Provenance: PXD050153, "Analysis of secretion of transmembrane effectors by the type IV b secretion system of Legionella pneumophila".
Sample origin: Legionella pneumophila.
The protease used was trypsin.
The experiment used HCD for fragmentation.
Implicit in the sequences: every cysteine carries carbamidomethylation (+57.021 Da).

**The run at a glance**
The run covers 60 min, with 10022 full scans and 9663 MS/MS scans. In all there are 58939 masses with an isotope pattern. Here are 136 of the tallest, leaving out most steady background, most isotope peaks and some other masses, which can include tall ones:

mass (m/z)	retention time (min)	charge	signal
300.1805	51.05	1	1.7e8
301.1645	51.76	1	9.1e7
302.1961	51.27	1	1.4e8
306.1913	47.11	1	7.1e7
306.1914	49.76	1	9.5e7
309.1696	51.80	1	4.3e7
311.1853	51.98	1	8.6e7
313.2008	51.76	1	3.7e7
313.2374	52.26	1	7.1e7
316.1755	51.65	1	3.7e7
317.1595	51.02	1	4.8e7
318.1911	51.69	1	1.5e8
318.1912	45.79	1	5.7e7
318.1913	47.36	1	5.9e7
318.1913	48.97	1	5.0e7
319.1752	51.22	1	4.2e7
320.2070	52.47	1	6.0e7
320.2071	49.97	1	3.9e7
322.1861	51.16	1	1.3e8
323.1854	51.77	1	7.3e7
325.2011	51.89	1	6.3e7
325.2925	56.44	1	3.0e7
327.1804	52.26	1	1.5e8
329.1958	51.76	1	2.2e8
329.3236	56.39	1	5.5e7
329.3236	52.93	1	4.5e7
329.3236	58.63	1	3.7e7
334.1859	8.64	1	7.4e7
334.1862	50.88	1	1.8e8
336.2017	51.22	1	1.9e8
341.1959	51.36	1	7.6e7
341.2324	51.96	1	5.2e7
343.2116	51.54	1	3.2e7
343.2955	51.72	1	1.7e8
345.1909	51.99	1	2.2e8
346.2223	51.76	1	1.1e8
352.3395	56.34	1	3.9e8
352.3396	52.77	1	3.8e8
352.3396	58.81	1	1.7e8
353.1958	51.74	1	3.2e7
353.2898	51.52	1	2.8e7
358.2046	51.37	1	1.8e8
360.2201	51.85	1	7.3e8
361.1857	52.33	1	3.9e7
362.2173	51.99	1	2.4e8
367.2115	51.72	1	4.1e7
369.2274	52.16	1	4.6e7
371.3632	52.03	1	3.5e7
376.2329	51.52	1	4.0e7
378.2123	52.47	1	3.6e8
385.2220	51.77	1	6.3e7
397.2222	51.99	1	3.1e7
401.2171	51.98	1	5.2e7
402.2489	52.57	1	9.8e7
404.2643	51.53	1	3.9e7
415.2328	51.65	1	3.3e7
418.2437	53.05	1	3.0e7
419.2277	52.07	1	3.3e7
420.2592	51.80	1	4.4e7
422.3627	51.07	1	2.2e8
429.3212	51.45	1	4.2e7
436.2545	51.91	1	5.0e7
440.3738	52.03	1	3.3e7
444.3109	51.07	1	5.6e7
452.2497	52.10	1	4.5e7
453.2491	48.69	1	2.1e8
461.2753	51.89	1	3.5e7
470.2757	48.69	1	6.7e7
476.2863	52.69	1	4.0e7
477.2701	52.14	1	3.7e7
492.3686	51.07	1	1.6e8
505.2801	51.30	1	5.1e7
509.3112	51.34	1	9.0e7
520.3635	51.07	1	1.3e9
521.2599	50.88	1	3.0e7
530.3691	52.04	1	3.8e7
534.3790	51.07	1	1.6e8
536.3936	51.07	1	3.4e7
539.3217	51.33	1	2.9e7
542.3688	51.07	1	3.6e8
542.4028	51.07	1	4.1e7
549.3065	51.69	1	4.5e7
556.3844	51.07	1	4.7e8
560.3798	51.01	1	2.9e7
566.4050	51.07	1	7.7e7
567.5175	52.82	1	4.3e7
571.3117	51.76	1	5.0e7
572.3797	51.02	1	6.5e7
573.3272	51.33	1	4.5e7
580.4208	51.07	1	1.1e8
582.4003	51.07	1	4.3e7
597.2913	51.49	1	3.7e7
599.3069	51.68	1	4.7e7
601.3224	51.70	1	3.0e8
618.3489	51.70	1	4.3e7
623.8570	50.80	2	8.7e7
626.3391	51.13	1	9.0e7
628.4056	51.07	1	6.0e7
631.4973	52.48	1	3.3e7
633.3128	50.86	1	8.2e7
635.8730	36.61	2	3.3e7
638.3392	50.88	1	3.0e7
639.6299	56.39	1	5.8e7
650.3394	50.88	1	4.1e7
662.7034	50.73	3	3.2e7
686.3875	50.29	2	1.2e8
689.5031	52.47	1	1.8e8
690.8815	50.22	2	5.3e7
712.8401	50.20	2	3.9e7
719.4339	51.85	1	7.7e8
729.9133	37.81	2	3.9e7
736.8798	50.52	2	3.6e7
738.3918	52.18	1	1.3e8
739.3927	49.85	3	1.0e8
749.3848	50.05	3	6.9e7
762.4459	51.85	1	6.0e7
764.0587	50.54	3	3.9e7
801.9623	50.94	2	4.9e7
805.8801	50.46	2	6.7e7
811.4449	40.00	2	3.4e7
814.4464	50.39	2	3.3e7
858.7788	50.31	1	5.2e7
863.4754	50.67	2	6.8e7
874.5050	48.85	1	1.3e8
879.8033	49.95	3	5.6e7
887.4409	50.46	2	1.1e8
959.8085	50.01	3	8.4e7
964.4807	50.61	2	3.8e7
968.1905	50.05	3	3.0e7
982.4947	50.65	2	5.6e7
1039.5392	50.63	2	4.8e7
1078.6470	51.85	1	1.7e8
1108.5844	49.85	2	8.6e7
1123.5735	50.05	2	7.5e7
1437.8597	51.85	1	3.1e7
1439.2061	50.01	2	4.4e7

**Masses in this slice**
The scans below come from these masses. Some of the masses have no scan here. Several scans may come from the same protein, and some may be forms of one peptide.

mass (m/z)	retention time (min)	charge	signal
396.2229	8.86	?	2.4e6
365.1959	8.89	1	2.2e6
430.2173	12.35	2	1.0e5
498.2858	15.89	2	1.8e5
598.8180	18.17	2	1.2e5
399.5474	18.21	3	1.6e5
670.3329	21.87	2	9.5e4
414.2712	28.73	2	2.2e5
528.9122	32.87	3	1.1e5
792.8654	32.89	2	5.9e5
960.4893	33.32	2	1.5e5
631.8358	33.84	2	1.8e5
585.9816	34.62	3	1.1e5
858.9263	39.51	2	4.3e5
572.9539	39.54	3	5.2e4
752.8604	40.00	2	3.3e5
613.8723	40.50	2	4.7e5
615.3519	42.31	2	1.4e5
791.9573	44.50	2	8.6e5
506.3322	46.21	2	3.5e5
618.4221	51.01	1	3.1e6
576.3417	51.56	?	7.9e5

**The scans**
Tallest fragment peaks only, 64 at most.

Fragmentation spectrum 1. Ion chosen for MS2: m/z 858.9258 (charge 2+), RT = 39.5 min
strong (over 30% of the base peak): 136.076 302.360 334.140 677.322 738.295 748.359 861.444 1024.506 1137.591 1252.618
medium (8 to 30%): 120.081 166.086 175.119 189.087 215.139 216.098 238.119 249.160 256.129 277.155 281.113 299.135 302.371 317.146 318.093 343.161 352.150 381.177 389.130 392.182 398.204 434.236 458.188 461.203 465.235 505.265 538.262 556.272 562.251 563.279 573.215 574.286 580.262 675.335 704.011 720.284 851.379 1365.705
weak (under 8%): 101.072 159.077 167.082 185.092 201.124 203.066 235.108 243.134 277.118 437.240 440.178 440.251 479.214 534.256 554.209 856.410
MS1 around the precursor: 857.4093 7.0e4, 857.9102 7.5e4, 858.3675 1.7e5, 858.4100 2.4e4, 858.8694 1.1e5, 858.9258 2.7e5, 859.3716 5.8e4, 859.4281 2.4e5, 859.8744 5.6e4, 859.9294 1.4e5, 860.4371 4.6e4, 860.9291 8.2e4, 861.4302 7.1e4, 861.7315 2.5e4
Fragment annotation: 175.119 (y1+ +R), 434.236 (y4+ +GTT), 563.279 (y5+ +E), 677.322 (y6+ +N), 748.359 (y7+ +A), 861.444 (y8+ +L), 1024.506 (y9+ +Y), 1137.591 (y10+ +L), 1252.618 (y11+ +D), 1365.705 (y12+ +L), 189.087 (b2+ +TS), 352.150 (b3+ +Y), 465.235 (b4+ +L), 580.262 (b5+ +D), 856.410 (b7+ +LY), 334.140 (b3-H2O+), 562.251 (b5-H2O+), 675.335 (b6-H2O+), 437.240 (a4+), 159.077 (int. GT), 249.160 (int. YL-CO), 277.155 (int. YL), 392.182 (int. YLD), 479.214 (int. SYLD), 505.265 (int. YLDL), 136.076 (imm Y)
Sequence: TSYLDLYLANEGTTR - 99%

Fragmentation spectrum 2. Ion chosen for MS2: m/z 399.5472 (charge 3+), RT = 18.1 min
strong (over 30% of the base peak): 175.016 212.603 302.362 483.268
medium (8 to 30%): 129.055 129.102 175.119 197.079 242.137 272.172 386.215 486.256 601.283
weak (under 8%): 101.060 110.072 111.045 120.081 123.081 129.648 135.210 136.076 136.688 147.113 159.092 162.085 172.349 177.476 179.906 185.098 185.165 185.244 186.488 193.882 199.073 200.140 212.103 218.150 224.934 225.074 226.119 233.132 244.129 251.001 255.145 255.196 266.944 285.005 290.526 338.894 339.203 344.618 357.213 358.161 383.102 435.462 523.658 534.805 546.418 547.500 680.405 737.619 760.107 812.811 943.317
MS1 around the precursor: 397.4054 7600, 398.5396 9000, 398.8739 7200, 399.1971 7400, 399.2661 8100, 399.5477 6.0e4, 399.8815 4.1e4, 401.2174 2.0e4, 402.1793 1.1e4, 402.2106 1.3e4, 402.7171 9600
Fragment annotation: 175.119 (y1+ +R), 272.172 (y2+ +P), 386.215 (y3+ +N), 483.268 (y4+ +P), 242.137 (y4++), 244.129 (b2+ +DK), 357.213 (b3+ +I), 486.256 (b4+ +E), 601.283 (b5+ +D), 255.145 (y2-NH3+), 185.098 (y3-NH3++), 226.119 (b2-H2O+), 339.203 (b3-H2O+), 358.161 (int. IED)
Sequence: DKIEDLPNPR - 99%

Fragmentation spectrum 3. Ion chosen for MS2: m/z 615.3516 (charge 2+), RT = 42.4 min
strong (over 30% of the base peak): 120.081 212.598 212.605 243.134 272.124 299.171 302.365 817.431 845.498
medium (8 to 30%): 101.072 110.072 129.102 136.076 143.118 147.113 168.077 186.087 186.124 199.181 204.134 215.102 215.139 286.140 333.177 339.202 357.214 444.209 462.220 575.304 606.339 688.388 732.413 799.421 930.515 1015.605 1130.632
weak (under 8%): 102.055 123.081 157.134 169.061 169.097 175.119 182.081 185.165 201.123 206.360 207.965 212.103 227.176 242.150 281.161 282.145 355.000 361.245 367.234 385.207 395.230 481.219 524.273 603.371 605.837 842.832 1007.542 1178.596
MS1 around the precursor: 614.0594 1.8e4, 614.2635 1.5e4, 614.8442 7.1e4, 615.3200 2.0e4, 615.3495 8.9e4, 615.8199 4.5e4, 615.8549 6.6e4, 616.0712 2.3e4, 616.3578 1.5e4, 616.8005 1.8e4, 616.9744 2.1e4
Fragment annotation: 147.113 (y1+ +K), 361.245 (y3+ +TL), 603.371 (y5+ +EL), 732.413 (y6+ +Q(+0.98)), 845.498 (y7+ +I), 1015.605 (y9+ +GI), 1130.632 (y10+ +D), 215.102 (b2+ +VD), 272.124 (b3+ +G), 385.207 (b4+ +I), 129.102 (y1-H2O+), 357.214 (a4+), 102.055 (imm E)
Sequence: VDGIIQ(+0.98)ELTLK - 50% or VDGILQ(+0.98)ELTLK - 50%

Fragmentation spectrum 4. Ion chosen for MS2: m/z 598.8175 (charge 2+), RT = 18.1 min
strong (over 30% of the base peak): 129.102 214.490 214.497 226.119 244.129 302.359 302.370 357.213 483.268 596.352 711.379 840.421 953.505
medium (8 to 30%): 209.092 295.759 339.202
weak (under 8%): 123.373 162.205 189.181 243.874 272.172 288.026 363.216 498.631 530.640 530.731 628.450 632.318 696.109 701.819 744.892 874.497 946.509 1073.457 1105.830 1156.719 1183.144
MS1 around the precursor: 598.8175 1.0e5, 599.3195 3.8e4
The same neutral mass as scan 2, at another charge and at about the same time. Recurring here: that scan's b2+, b3+, y2+ and y4+.
Fragment annotation: 272.172 (y2+ +PR), 483.268 (y4+ +PN), 596.352 (y5+ +L), 711.379 (y6+ +D), 840.421 (y7+ +E), 953.505 (y8+ +I), 244.129 (b2+ +DK), 357.213 (b3+ +I), 226.119 (b2-H2O+), 339.202 (b3-H2O+)
Sequence: DKIEDLPNPR - 99%

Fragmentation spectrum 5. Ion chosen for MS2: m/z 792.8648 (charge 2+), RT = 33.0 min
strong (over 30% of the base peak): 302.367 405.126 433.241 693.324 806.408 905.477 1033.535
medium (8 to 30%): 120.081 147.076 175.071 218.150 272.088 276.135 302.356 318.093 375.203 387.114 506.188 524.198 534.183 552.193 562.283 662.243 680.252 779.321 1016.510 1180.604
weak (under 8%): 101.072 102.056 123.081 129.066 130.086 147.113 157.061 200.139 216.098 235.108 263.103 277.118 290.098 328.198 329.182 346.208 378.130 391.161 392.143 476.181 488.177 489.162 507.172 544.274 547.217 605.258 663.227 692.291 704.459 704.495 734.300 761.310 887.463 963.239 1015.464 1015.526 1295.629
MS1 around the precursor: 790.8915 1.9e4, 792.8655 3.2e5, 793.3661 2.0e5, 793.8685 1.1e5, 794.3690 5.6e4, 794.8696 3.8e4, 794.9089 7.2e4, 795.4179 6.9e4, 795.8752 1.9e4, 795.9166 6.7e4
Fragment annotation: 147.113 (y1+ +K), 218.150 (y2+ +A), 346.208 (y3+ +Q), 433.241 (y4+ +S), 562.283 (y5+ +E), 693.324 (y6+ +M), 806.408 (y7+ +I), 905.477 (y8+ +V), 1033.535 (y9+ +Q), 1180.604 (y10+ +F), 1295.629 (y11+ +D), 175.071 (b2+ +SS), 290.098 (b3+ +D), 405.126 (b4+ +D), 552.193 (b5+ +F), 680.252 (b6+ +Q), 779.321 (b7+ +V), 130.086 (y1-NH3+), 200.139 (y2-H2O+), 328.198 (y3-H2O+), 329.182 (y3-NH3+), 544.274 (y5-H2O+), 887.463 (y8-H2O+), 1015.526 (y9-H2O+), 1016.510 (y9-NH3+), 157.061 (b2-H2O+), 272.088 (b3-H2O+), 387.114 (b4-H2O+), 534.183 (b5-H2O+), 662.243 (b6-H2O+), 663.227 (b6-NH3+), 761.310 (b7-H2O+), 147.076 (a2+), 524.198 (a5+), 216.098 (int. SQ), 235.108 (int. DF-CO), 263.103 (int. DF), 276.135 (int. FQ), 318.093 (int. SDD), 375.203 (int. FQV), 378.130 (int. DDF), 391.161 (int. DFQ), 476.181 (int. MESQ), 506.188 (int. DDFQ), 101.072 (imm Q), 102.056 (imm E), 120.081 (imm F)
Sequence: SSDDFQVIMESQAK - 99%

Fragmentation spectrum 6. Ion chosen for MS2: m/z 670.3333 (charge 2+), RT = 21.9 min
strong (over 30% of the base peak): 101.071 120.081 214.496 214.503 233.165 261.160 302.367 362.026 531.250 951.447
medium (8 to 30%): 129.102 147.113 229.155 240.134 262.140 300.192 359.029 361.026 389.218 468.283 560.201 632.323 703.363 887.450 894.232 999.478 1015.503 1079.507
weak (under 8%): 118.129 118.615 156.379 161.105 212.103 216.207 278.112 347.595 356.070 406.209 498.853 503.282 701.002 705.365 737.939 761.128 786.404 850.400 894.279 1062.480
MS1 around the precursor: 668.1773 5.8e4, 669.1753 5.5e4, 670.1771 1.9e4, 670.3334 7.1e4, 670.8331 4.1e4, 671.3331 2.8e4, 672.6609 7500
Fragment annotation: 147.113 (y1+ +K), 262.140 (y2+ +D), 503.282 (y4+ +QL), 632.323 (y5+ +E), 703.363 (y6+ +A), 850.400 (y7+ +M(+15.99)), 951.447 (y8+ +T), 1079.507 (y9+ +Q), 261.160 (b2+ +FL), 389.218 (b3+ +Q), 129.102 (y1-H2O+), 786.404 (y7-CH4SO+), 887.450 (y8-CH4SO+), 1015.503 (y9-CH4SO+), 1062.480 (y9-NH3+), 531.250 (y9-H2O++), 233.165 (a2+), 101.071 (imm Q), 120.081 (imm F)
Sequence: FLQTM(+15.99)AEQLDK - 99%

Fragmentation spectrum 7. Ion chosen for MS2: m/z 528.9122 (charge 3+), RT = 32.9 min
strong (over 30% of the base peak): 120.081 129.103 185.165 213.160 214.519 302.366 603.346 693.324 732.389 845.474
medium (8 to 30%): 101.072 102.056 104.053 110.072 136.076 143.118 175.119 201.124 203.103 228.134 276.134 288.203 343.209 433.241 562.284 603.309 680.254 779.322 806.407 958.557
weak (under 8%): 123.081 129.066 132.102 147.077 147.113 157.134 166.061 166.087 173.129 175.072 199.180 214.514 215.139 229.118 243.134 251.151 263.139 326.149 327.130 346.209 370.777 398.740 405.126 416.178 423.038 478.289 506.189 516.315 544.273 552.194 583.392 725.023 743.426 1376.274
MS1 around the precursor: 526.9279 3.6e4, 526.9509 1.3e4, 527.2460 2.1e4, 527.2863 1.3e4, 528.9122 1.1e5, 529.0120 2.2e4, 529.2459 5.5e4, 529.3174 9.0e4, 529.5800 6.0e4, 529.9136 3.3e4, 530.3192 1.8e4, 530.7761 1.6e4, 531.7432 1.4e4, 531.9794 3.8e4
Same neutral mass as scan 5, in a different charge state and at about the same time. Shared peaks include scan 5's b6+, b7+, y1+, y3+, y4+, y5+, y6+ and y7+.
Fragment annotation: 147.113 (y1+ +K), 346.209 (y3+ +QA), 433.241 (y4+ +S), 562.284 (y5+ +E), 693.324 (y6+ +M), 806.407 (y7+ +I), 175.072 (b2+ +SS), 405.126 (b4+ +DD), 552.194 (b5+ +F), 680.254 (b6+ +Q), 779.322 (b7+ +V), 129.103 (y1-H2O+), 201.124 (y2-NH3+), 544.273 (y5-H2O+), 147.077 (a2+), 416.178 (int. ESQA), 506.189 (int. DDFQ), 101.072 (imm Q), 102.056 (imm E), 104.053 (imm M), 120.081 (imm F)
Sequence: SSDDFQVIMESQAK - 99%

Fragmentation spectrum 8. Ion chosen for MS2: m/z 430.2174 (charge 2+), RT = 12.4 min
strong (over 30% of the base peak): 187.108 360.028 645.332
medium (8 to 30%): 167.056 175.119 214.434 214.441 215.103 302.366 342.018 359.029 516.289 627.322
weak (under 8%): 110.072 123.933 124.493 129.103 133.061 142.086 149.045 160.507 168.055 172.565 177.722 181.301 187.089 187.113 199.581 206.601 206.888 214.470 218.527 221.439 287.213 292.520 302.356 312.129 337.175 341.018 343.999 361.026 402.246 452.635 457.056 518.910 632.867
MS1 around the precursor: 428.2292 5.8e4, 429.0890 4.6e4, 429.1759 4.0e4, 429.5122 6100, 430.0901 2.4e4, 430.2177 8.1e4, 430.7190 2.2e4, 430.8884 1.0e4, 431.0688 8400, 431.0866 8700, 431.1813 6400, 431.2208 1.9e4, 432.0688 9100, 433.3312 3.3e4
Fragment annotation: 175.119 (y1+ +R), 402.246 (y3+ +NL), 516.289 (y4+ +N), 645.332 (y5+ +E), 215.103 (b2+ +DV), 627.322 (y5-H2O+), 187.108 (a2+)
Sequence: DVENNLR - 95%

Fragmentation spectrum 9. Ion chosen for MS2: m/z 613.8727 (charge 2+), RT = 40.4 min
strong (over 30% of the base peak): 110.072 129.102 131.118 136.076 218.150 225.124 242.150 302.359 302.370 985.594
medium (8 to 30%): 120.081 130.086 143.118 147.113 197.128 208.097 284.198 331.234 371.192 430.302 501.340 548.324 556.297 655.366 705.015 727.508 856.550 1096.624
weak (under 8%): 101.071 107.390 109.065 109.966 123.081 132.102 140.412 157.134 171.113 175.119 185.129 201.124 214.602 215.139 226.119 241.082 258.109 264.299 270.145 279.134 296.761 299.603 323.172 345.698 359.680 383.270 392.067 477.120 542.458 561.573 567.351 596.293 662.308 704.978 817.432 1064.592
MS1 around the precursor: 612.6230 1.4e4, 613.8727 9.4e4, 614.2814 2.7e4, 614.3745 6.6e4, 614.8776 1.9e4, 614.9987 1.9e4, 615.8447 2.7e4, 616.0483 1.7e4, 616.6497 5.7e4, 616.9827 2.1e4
Fragment annotation: 147.113 (y1+ +K), 218.150 (y2+ +A), 331.234 (y3+ +I), 430.302 (y4+ +V), 501.340 (y5+ +A), 727.508 (y7+ +IL), 856.550 (y8+ +E), 985.594 (y9+ +E), 242.150 (b2+ +LQ), 371.192 (b3+ +E), 129.102 (y1-H2O+), 130.086 (y1-NH3+), 201.124 (y2-NH3+), 1096.624 (y10-NH3+), 548.324 (y10-H2O++), 225.124 (b2-NH3+), 596.293 (b5-NH3+), 284.198 (int. LAV), 101.071 (imm Q)
Sequence: LQEEILAVIAK - 99%

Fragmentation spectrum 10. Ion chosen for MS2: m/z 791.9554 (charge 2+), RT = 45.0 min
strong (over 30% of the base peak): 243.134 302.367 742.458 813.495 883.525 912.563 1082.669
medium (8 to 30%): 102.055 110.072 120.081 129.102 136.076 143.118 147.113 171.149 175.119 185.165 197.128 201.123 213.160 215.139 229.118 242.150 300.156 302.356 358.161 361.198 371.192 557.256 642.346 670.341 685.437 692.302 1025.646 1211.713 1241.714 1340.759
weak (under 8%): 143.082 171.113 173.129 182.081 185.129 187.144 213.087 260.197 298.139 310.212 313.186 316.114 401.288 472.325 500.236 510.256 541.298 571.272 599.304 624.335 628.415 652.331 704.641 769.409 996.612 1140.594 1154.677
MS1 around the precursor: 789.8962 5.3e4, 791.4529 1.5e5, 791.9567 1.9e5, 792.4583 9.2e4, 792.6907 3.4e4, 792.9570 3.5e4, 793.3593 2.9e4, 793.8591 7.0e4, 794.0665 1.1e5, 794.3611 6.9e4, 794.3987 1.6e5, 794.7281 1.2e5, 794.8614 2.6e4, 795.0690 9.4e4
Fragment annotation: 147.113 (y1+ +K), 260.197 (y2+ +L), 883.525 (y8+), 996.612 (y9+ +I), 1154.677 (y11+ +GT), 1241.714 (y12+ +S), 243.134 (b2+ +IE), 129.102 (y1-H2O+), 215.139 (a2+), 102.055 (imm E)
Sequence: IEVSGTIPNLAIDLK - 90%

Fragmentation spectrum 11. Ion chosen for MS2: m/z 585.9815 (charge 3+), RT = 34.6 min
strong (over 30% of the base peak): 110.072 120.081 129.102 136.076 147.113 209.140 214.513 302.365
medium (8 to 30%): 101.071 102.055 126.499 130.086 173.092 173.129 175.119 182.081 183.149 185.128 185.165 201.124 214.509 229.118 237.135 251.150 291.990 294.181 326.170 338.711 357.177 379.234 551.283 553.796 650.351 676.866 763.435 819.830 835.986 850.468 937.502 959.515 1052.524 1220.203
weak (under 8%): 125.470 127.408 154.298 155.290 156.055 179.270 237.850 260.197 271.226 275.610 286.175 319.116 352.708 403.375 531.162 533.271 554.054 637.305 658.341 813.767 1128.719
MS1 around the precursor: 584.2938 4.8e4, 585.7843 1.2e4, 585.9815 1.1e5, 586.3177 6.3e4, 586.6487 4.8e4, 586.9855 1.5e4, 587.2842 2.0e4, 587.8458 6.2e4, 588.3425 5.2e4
Fragment annotation: 147.113 (y1+ +K), 294.181 (y2+ +F), 551.283 (y4+ +EQ), 650.351 (y5+ +V), 763.435 (y6+ +I), 850.468 (y7+ +S), 937.502 (y8+ +S), 1052.524 (y9+ +D), 237.135 (b2+ +HV), 352.708 (b6++), 553.796 (b10++), 129.102 (y1-H2O+), 130.086 (y1-NH3+), 533.271 (y4-H2O+), 209.140 (a2+), 326.170 (int. PID), 357.177 (int. VEQ), 101.071 (imm Q), 102.055 (imm E), 110.072 (imm H), 120.081 (imm F)
Sequence: HVEKPIDSSIVEQFK - 99%

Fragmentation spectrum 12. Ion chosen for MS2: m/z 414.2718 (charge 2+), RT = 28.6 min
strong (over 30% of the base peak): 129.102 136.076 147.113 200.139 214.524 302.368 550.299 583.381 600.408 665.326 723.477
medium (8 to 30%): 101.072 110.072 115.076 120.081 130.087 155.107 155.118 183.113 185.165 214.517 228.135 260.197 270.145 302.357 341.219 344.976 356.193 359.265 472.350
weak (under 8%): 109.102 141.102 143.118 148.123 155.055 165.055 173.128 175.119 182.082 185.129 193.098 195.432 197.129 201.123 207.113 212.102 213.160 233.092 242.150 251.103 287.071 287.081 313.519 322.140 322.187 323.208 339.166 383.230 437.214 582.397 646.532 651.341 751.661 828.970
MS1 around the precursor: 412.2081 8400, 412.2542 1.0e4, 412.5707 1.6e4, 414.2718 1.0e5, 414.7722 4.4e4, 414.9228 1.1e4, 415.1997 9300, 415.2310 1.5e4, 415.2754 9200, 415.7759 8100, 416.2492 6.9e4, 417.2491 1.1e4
Fragment annotation: 147.113 (y1+ +K), 260.197 (y2+ +L), 359.265 (y3+ +V), 472.350 (y4+ +I), 600.408 (y5+ +Q), 228.135 (b2+ +NL), 356.193 (b3+ +Q), 129.102 (y1-H2O+), 130.087 (y1-NH3+), 583.381 (y5-NH3+), 339.166 (b3-NH3+), 200.139 (a2+), 341.219 (int. QIV), 101.072 (imm Q)
Sequence: NLQIVLK - 85%

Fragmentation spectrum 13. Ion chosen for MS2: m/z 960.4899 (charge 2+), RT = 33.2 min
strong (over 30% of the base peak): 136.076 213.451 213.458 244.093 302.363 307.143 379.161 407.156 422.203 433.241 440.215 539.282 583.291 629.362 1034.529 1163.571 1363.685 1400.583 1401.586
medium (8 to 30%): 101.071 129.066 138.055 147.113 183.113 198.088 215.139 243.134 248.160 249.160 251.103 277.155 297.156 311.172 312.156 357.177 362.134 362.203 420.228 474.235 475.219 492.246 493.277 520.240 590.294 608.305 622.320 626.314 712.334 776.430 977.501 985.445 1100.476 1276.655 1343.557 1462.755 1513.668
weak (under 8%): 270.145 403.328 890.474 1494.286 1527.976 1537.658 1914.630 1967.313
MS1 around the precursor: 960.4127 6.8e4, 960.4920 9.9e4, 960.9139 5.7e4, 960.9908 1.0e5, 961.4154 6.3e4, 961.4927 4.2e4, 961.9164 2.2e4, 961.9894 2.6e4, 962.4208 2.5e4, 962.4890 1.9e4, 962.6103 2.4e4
Fragment annotation: 147.113 (y1+ +K), 248.160 (y2+ +T), 362.203 (y3+ +N), 433.241 (y4+ +A), 629.362 (y6+ +PV), 776.430 (y7+ +F), 890.474 (y8+ +N), 977.501 (y9+ +S), 1034.529 (y10+ +G), 1163.571 (y11+ +E), 1276.655 (y12+ +I), 1363.685 (y13+ +S), 1462.755 (y14+ +V), 243.134 (b2+ +EL), 357.177 (b4+ +GG), 440.215 (b5-H2O+), 539.282 (b6-H2O+), 626.314 (b7-H2O+), 215.139 (a2+)
Sequence: ELGGTVSIEGSNFPVANTK - 99%

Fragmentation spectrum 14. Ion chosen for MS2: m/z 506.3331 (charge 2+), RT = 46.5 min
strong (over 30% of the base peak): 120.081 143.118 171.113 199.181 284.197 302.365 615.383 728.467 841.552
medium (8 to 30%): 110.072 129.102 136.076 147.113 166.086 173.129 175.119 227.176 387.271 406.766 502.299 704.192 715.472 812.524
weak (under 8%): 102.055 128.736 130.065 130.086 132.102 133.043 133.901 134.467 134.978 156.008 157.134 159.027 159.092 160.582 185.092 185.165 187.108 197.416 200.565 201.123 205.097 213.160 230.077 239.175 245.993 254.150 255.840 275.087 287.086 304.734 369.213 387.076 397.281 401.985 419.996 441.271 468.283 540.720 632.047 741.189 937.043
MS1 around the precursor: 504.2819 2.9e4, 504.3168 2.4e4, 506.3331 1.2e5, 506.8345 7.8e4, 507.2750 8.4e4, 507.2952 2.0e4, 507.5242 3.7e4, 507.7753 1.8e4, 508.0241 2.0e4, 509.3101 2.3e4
Fragment annotation: 175.119 (y1+ +R), 387.271 (y3+ +VL), 502.299 (y4+ +D), 615.383 (y5+ +I), 728.467 (y6+ +I), 841.552 (y7+ +L), 171.113 (b2+ +AV), 284.197 (b3+ +L), 397.281 (b4+ +I), 143.118 (a2+), 185.165 (int. VL-CO), 199.181 (int. LI-CO), 213.160 (int. VL), 227.176 (int. LI), 441.271 (int. IIDV)
Sequence: AVLIIDVLR - 90%

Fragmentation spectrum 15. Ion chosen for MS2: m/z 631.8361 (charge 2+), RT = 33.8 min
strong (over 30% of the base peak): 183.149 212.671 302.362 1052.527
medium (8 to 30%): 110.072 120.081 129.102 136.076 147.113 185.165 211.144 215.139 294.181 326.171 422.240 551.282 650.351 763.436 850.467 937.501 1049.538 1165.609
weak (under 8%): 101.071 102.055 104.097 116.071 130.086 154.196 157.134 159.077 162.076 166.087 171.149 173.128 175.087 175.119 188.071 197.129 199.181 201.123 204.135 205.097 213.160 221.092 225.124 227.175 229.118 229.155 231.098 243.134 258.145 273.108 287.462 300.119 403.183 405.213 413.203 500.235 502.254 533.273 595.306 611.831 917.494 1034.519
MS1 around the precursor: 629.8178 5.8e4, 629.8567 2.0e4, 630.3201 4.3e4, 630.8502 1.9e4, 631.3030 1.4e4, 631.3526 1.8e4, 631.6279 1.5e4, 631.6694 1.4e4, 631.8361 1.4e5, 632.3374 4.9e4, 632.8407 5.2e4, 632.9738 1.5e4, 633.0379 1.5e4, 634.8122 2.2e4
Relative to scan 11, this peptide measures about 493.27 Da lighter. Shared peaks include scan 11's y1+, y2+, y4+, y5+, y6+, y7+, y8+ and y9+.
Fragment annotation: 147.113 (y1+ +K), 294.181 (y2+ +F), 422.240 (y3+ +Q), 551.282 (y4+ +E), 650.351 (y5+ +V), 763.436 (y6+ +I), 850.467 (y7+ +S), 937.501 (y8+ +S), 1052.527 (y9+ +D), 1165.609 (y10+ +I), 211.144 (b2+ +PI), 326.171 (b3+ +D), 413.203 (b4+ +S), 500.235 (b5+ +S), 129.102 (y1-H2O+), 130.086 (y1-NH3+), 405.213 (y3-NH3+), 533.273 (y4-H2O+), 1034.519 (y9-H2O+), 595.306 (b6-H2O+), 183.149 (a2+), 173.128 (int. SI-CO), 185.165 (int. IV-CO), 201.123 (int. SI), 213.160 (int. IV), 229.118 (int. ID), 403.183 (int. IDSS), 101.071 (imm Q), 102.055 (imm E), 120.081 (imm F)
Sequence: PIDSSIVEQFK - 99%

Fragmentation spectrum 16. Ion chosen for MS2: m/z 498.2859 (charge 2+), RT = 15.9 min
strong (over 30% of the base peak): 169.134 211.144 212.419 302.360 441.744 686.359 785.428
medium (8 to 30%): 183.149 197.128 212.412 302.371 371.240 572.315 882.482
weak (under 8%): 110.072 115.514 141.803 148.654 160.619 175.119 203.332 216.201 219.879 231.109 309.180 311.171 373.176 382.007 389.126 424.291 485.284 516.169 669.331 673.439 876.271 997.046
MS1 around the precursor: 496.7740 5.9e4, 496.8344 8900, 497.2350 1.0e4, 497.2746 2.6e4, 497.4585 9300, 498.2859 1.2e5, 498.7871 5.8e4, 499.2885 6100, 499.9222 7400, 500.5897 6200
Fragment annotation: 175.119 (y1+ +R), 371.240 (y3+ +PV), 485.284 (y4+ +N), 572.315 (y5+ +S), 686.359 (y6+ +N), 785.428 (y7+ +V), 882.482 (y8+ +P), 441.744 (y8++), 211.144 (b2+ +LP), 669.331 (y6-NH3+), 183.149 (a2+), 169.134 (int. PV-CO), 197.128 (int. PV), 311.171 (int. PVN)
Sequence: LPVNSNPVR - 99%

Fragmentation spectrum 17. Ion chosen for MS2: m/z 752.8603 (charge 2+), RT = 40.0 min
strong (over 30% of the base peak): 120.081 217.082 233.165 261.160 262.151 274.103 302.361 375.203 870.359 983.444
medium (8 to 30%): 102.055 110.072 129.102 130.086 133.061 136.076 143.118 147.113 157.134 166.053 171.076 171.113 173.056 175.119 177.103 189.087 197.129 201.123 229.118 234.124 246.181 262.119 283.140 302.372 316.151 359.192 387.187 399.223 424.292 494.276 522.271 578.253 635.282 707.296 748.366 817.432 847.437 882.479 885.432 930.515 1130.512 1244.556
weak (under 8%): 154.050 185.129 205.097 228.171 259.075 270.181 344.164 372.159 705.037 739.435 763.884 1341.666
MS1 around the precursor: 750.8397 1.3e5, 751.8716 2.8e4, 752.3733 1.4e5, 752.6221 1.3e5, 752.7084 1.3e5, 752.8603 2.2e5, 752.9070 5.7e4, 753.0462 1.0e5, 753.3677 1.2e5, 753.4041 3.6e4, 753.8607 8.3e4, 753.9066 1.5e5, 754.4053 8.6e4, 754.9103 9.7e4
Fragment annotation: 175.119 (y1+ +R), 262.151 (y2+ +S), 578.253 (y5+ +SND), 707.296 (y6+ +E), 870.359 (y7+ +Y), 983.444 (y8+ +I), 1130.512 (y9+ +F), 1244.556 (y10+ +N), 261.160 (b2+ +FL), 375.203 (b3+ +N), 522.271 (b4+ +F), 233.165 (a2+), 494.276 (a4+), 189.087 (int. ES-CO), 217.082 (int. ES), 234.124 (int. NF-CO), 262.119 (int. NF), 102.055 (imm E), 120.081 (imm F), 136.076 (imm Y)
Sequence: FLNFIYESNDSR - 99%

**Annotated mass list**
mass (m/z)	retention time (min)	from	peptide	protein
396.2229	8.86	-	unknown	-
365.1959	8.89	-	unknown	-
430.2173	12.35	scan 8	DVENNLR	Lpg0634 family Dot/Icm T4SS effector (A0AAP8XS98)
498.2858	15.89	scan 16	LPVNSNPVR	rpsN
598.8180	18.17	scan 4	DKIEDLPNPR	Lpg0634 family Dot/Icm T4SS effector (A0AAP8XS98)
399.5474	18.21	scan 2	DKIEDLPNPR	Lpg0634 family Dot/Icm T4SS effector (A0AAP8XS98)
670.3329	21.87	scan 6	FLQTM(+15.99)AEQLDK	Lpg0634 family Dot/Icm T4SS effector (A0AAP8XS98)
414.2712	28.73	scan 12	NLQIVLK	Putative auto-transporter adhesin head GIN domain-containing protein (A0AAN5PFL7)
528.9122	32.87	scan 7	SSDDFQVIMESQAK	rpsN
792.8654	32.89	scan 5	SSDDFQVIMESQAK	rpsN
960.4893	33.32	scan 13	ELGGTVSIEGSNFPVANTK	DUF490 domain-containing protein (A0AAN5T1K8)
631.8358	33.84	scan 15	PIDSSIVEQFK	Lpg0634 family Dot/Icm T4SS effector (A0AAP8XS98)
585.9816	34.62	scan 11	HVEKPIDSSIVEQFK	Lpg0634 family Dot/Icm T4SS effector (A0AAP8XS98)
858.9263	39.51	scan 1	TSYLDLYLANEGTTR	Putative auto-transporter adhesin head GIN domain-containing protein (A0AAN5PFL7)
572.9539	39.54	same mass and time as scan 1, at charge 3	TSYLDLYLANEGTTR	Putative auto-transporter adhesin head GIN domain-containing protein (A0AAN5PFL7)
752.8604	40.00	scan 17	FLNFIYESNDSR	Lpg0634 family Dot/Icm T4SS effector (A0AAP8XS98)
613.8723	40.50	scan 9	LQEEILAVIAK	minE
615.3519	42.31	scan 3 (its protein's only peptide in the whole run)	VDGIIQ(+0.98)ELTLK (I or L uncertain)	Lpg2327 family Dot/Icm T4SS effector (A0AAN5PIP4) (rests on one peptide)
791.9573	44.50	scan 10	IEVSGTIPNLAIDLK	DUF490 domain-containing protein (A0AAN5T1K8)
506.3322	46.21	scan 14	AVLIIDVLR	-
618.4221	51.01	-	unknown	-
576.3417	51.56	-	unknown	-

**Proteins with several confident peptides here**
- Scans 1 and 12: 2 peptides of Putative auto-transporter adhesin head GIN domain-containing protein (JBJ86_04065, A0AAN5PFL7). These scans cover residues 131-145 and 172-178 of its 320 residues.
- Scans 2, 4, 6, 8, 11, 15 and 17: 6 peptides of Lpg0634 family Dot/Icm T4SS effector (O6C86_12840, A0AAP8XS98). These scans cover residues 33-42, 85-91, 132-143, 196-210 and 248-258 of its 449 residues.
- Scans 5, 7 and 16: 2 peptides of Small ribosomal subunit protein uS14 (rpsN, Q5ZYN0). These scans cover residues 33-46 and 50-58 of its 100 residues.
- Scans 10 and 13: 2 peptides of DUF490 domain-containing protein (JBJ86_07905, A0AAN5T1K8). These scans cover residues 238-252 and 485-503 of its 846 residues.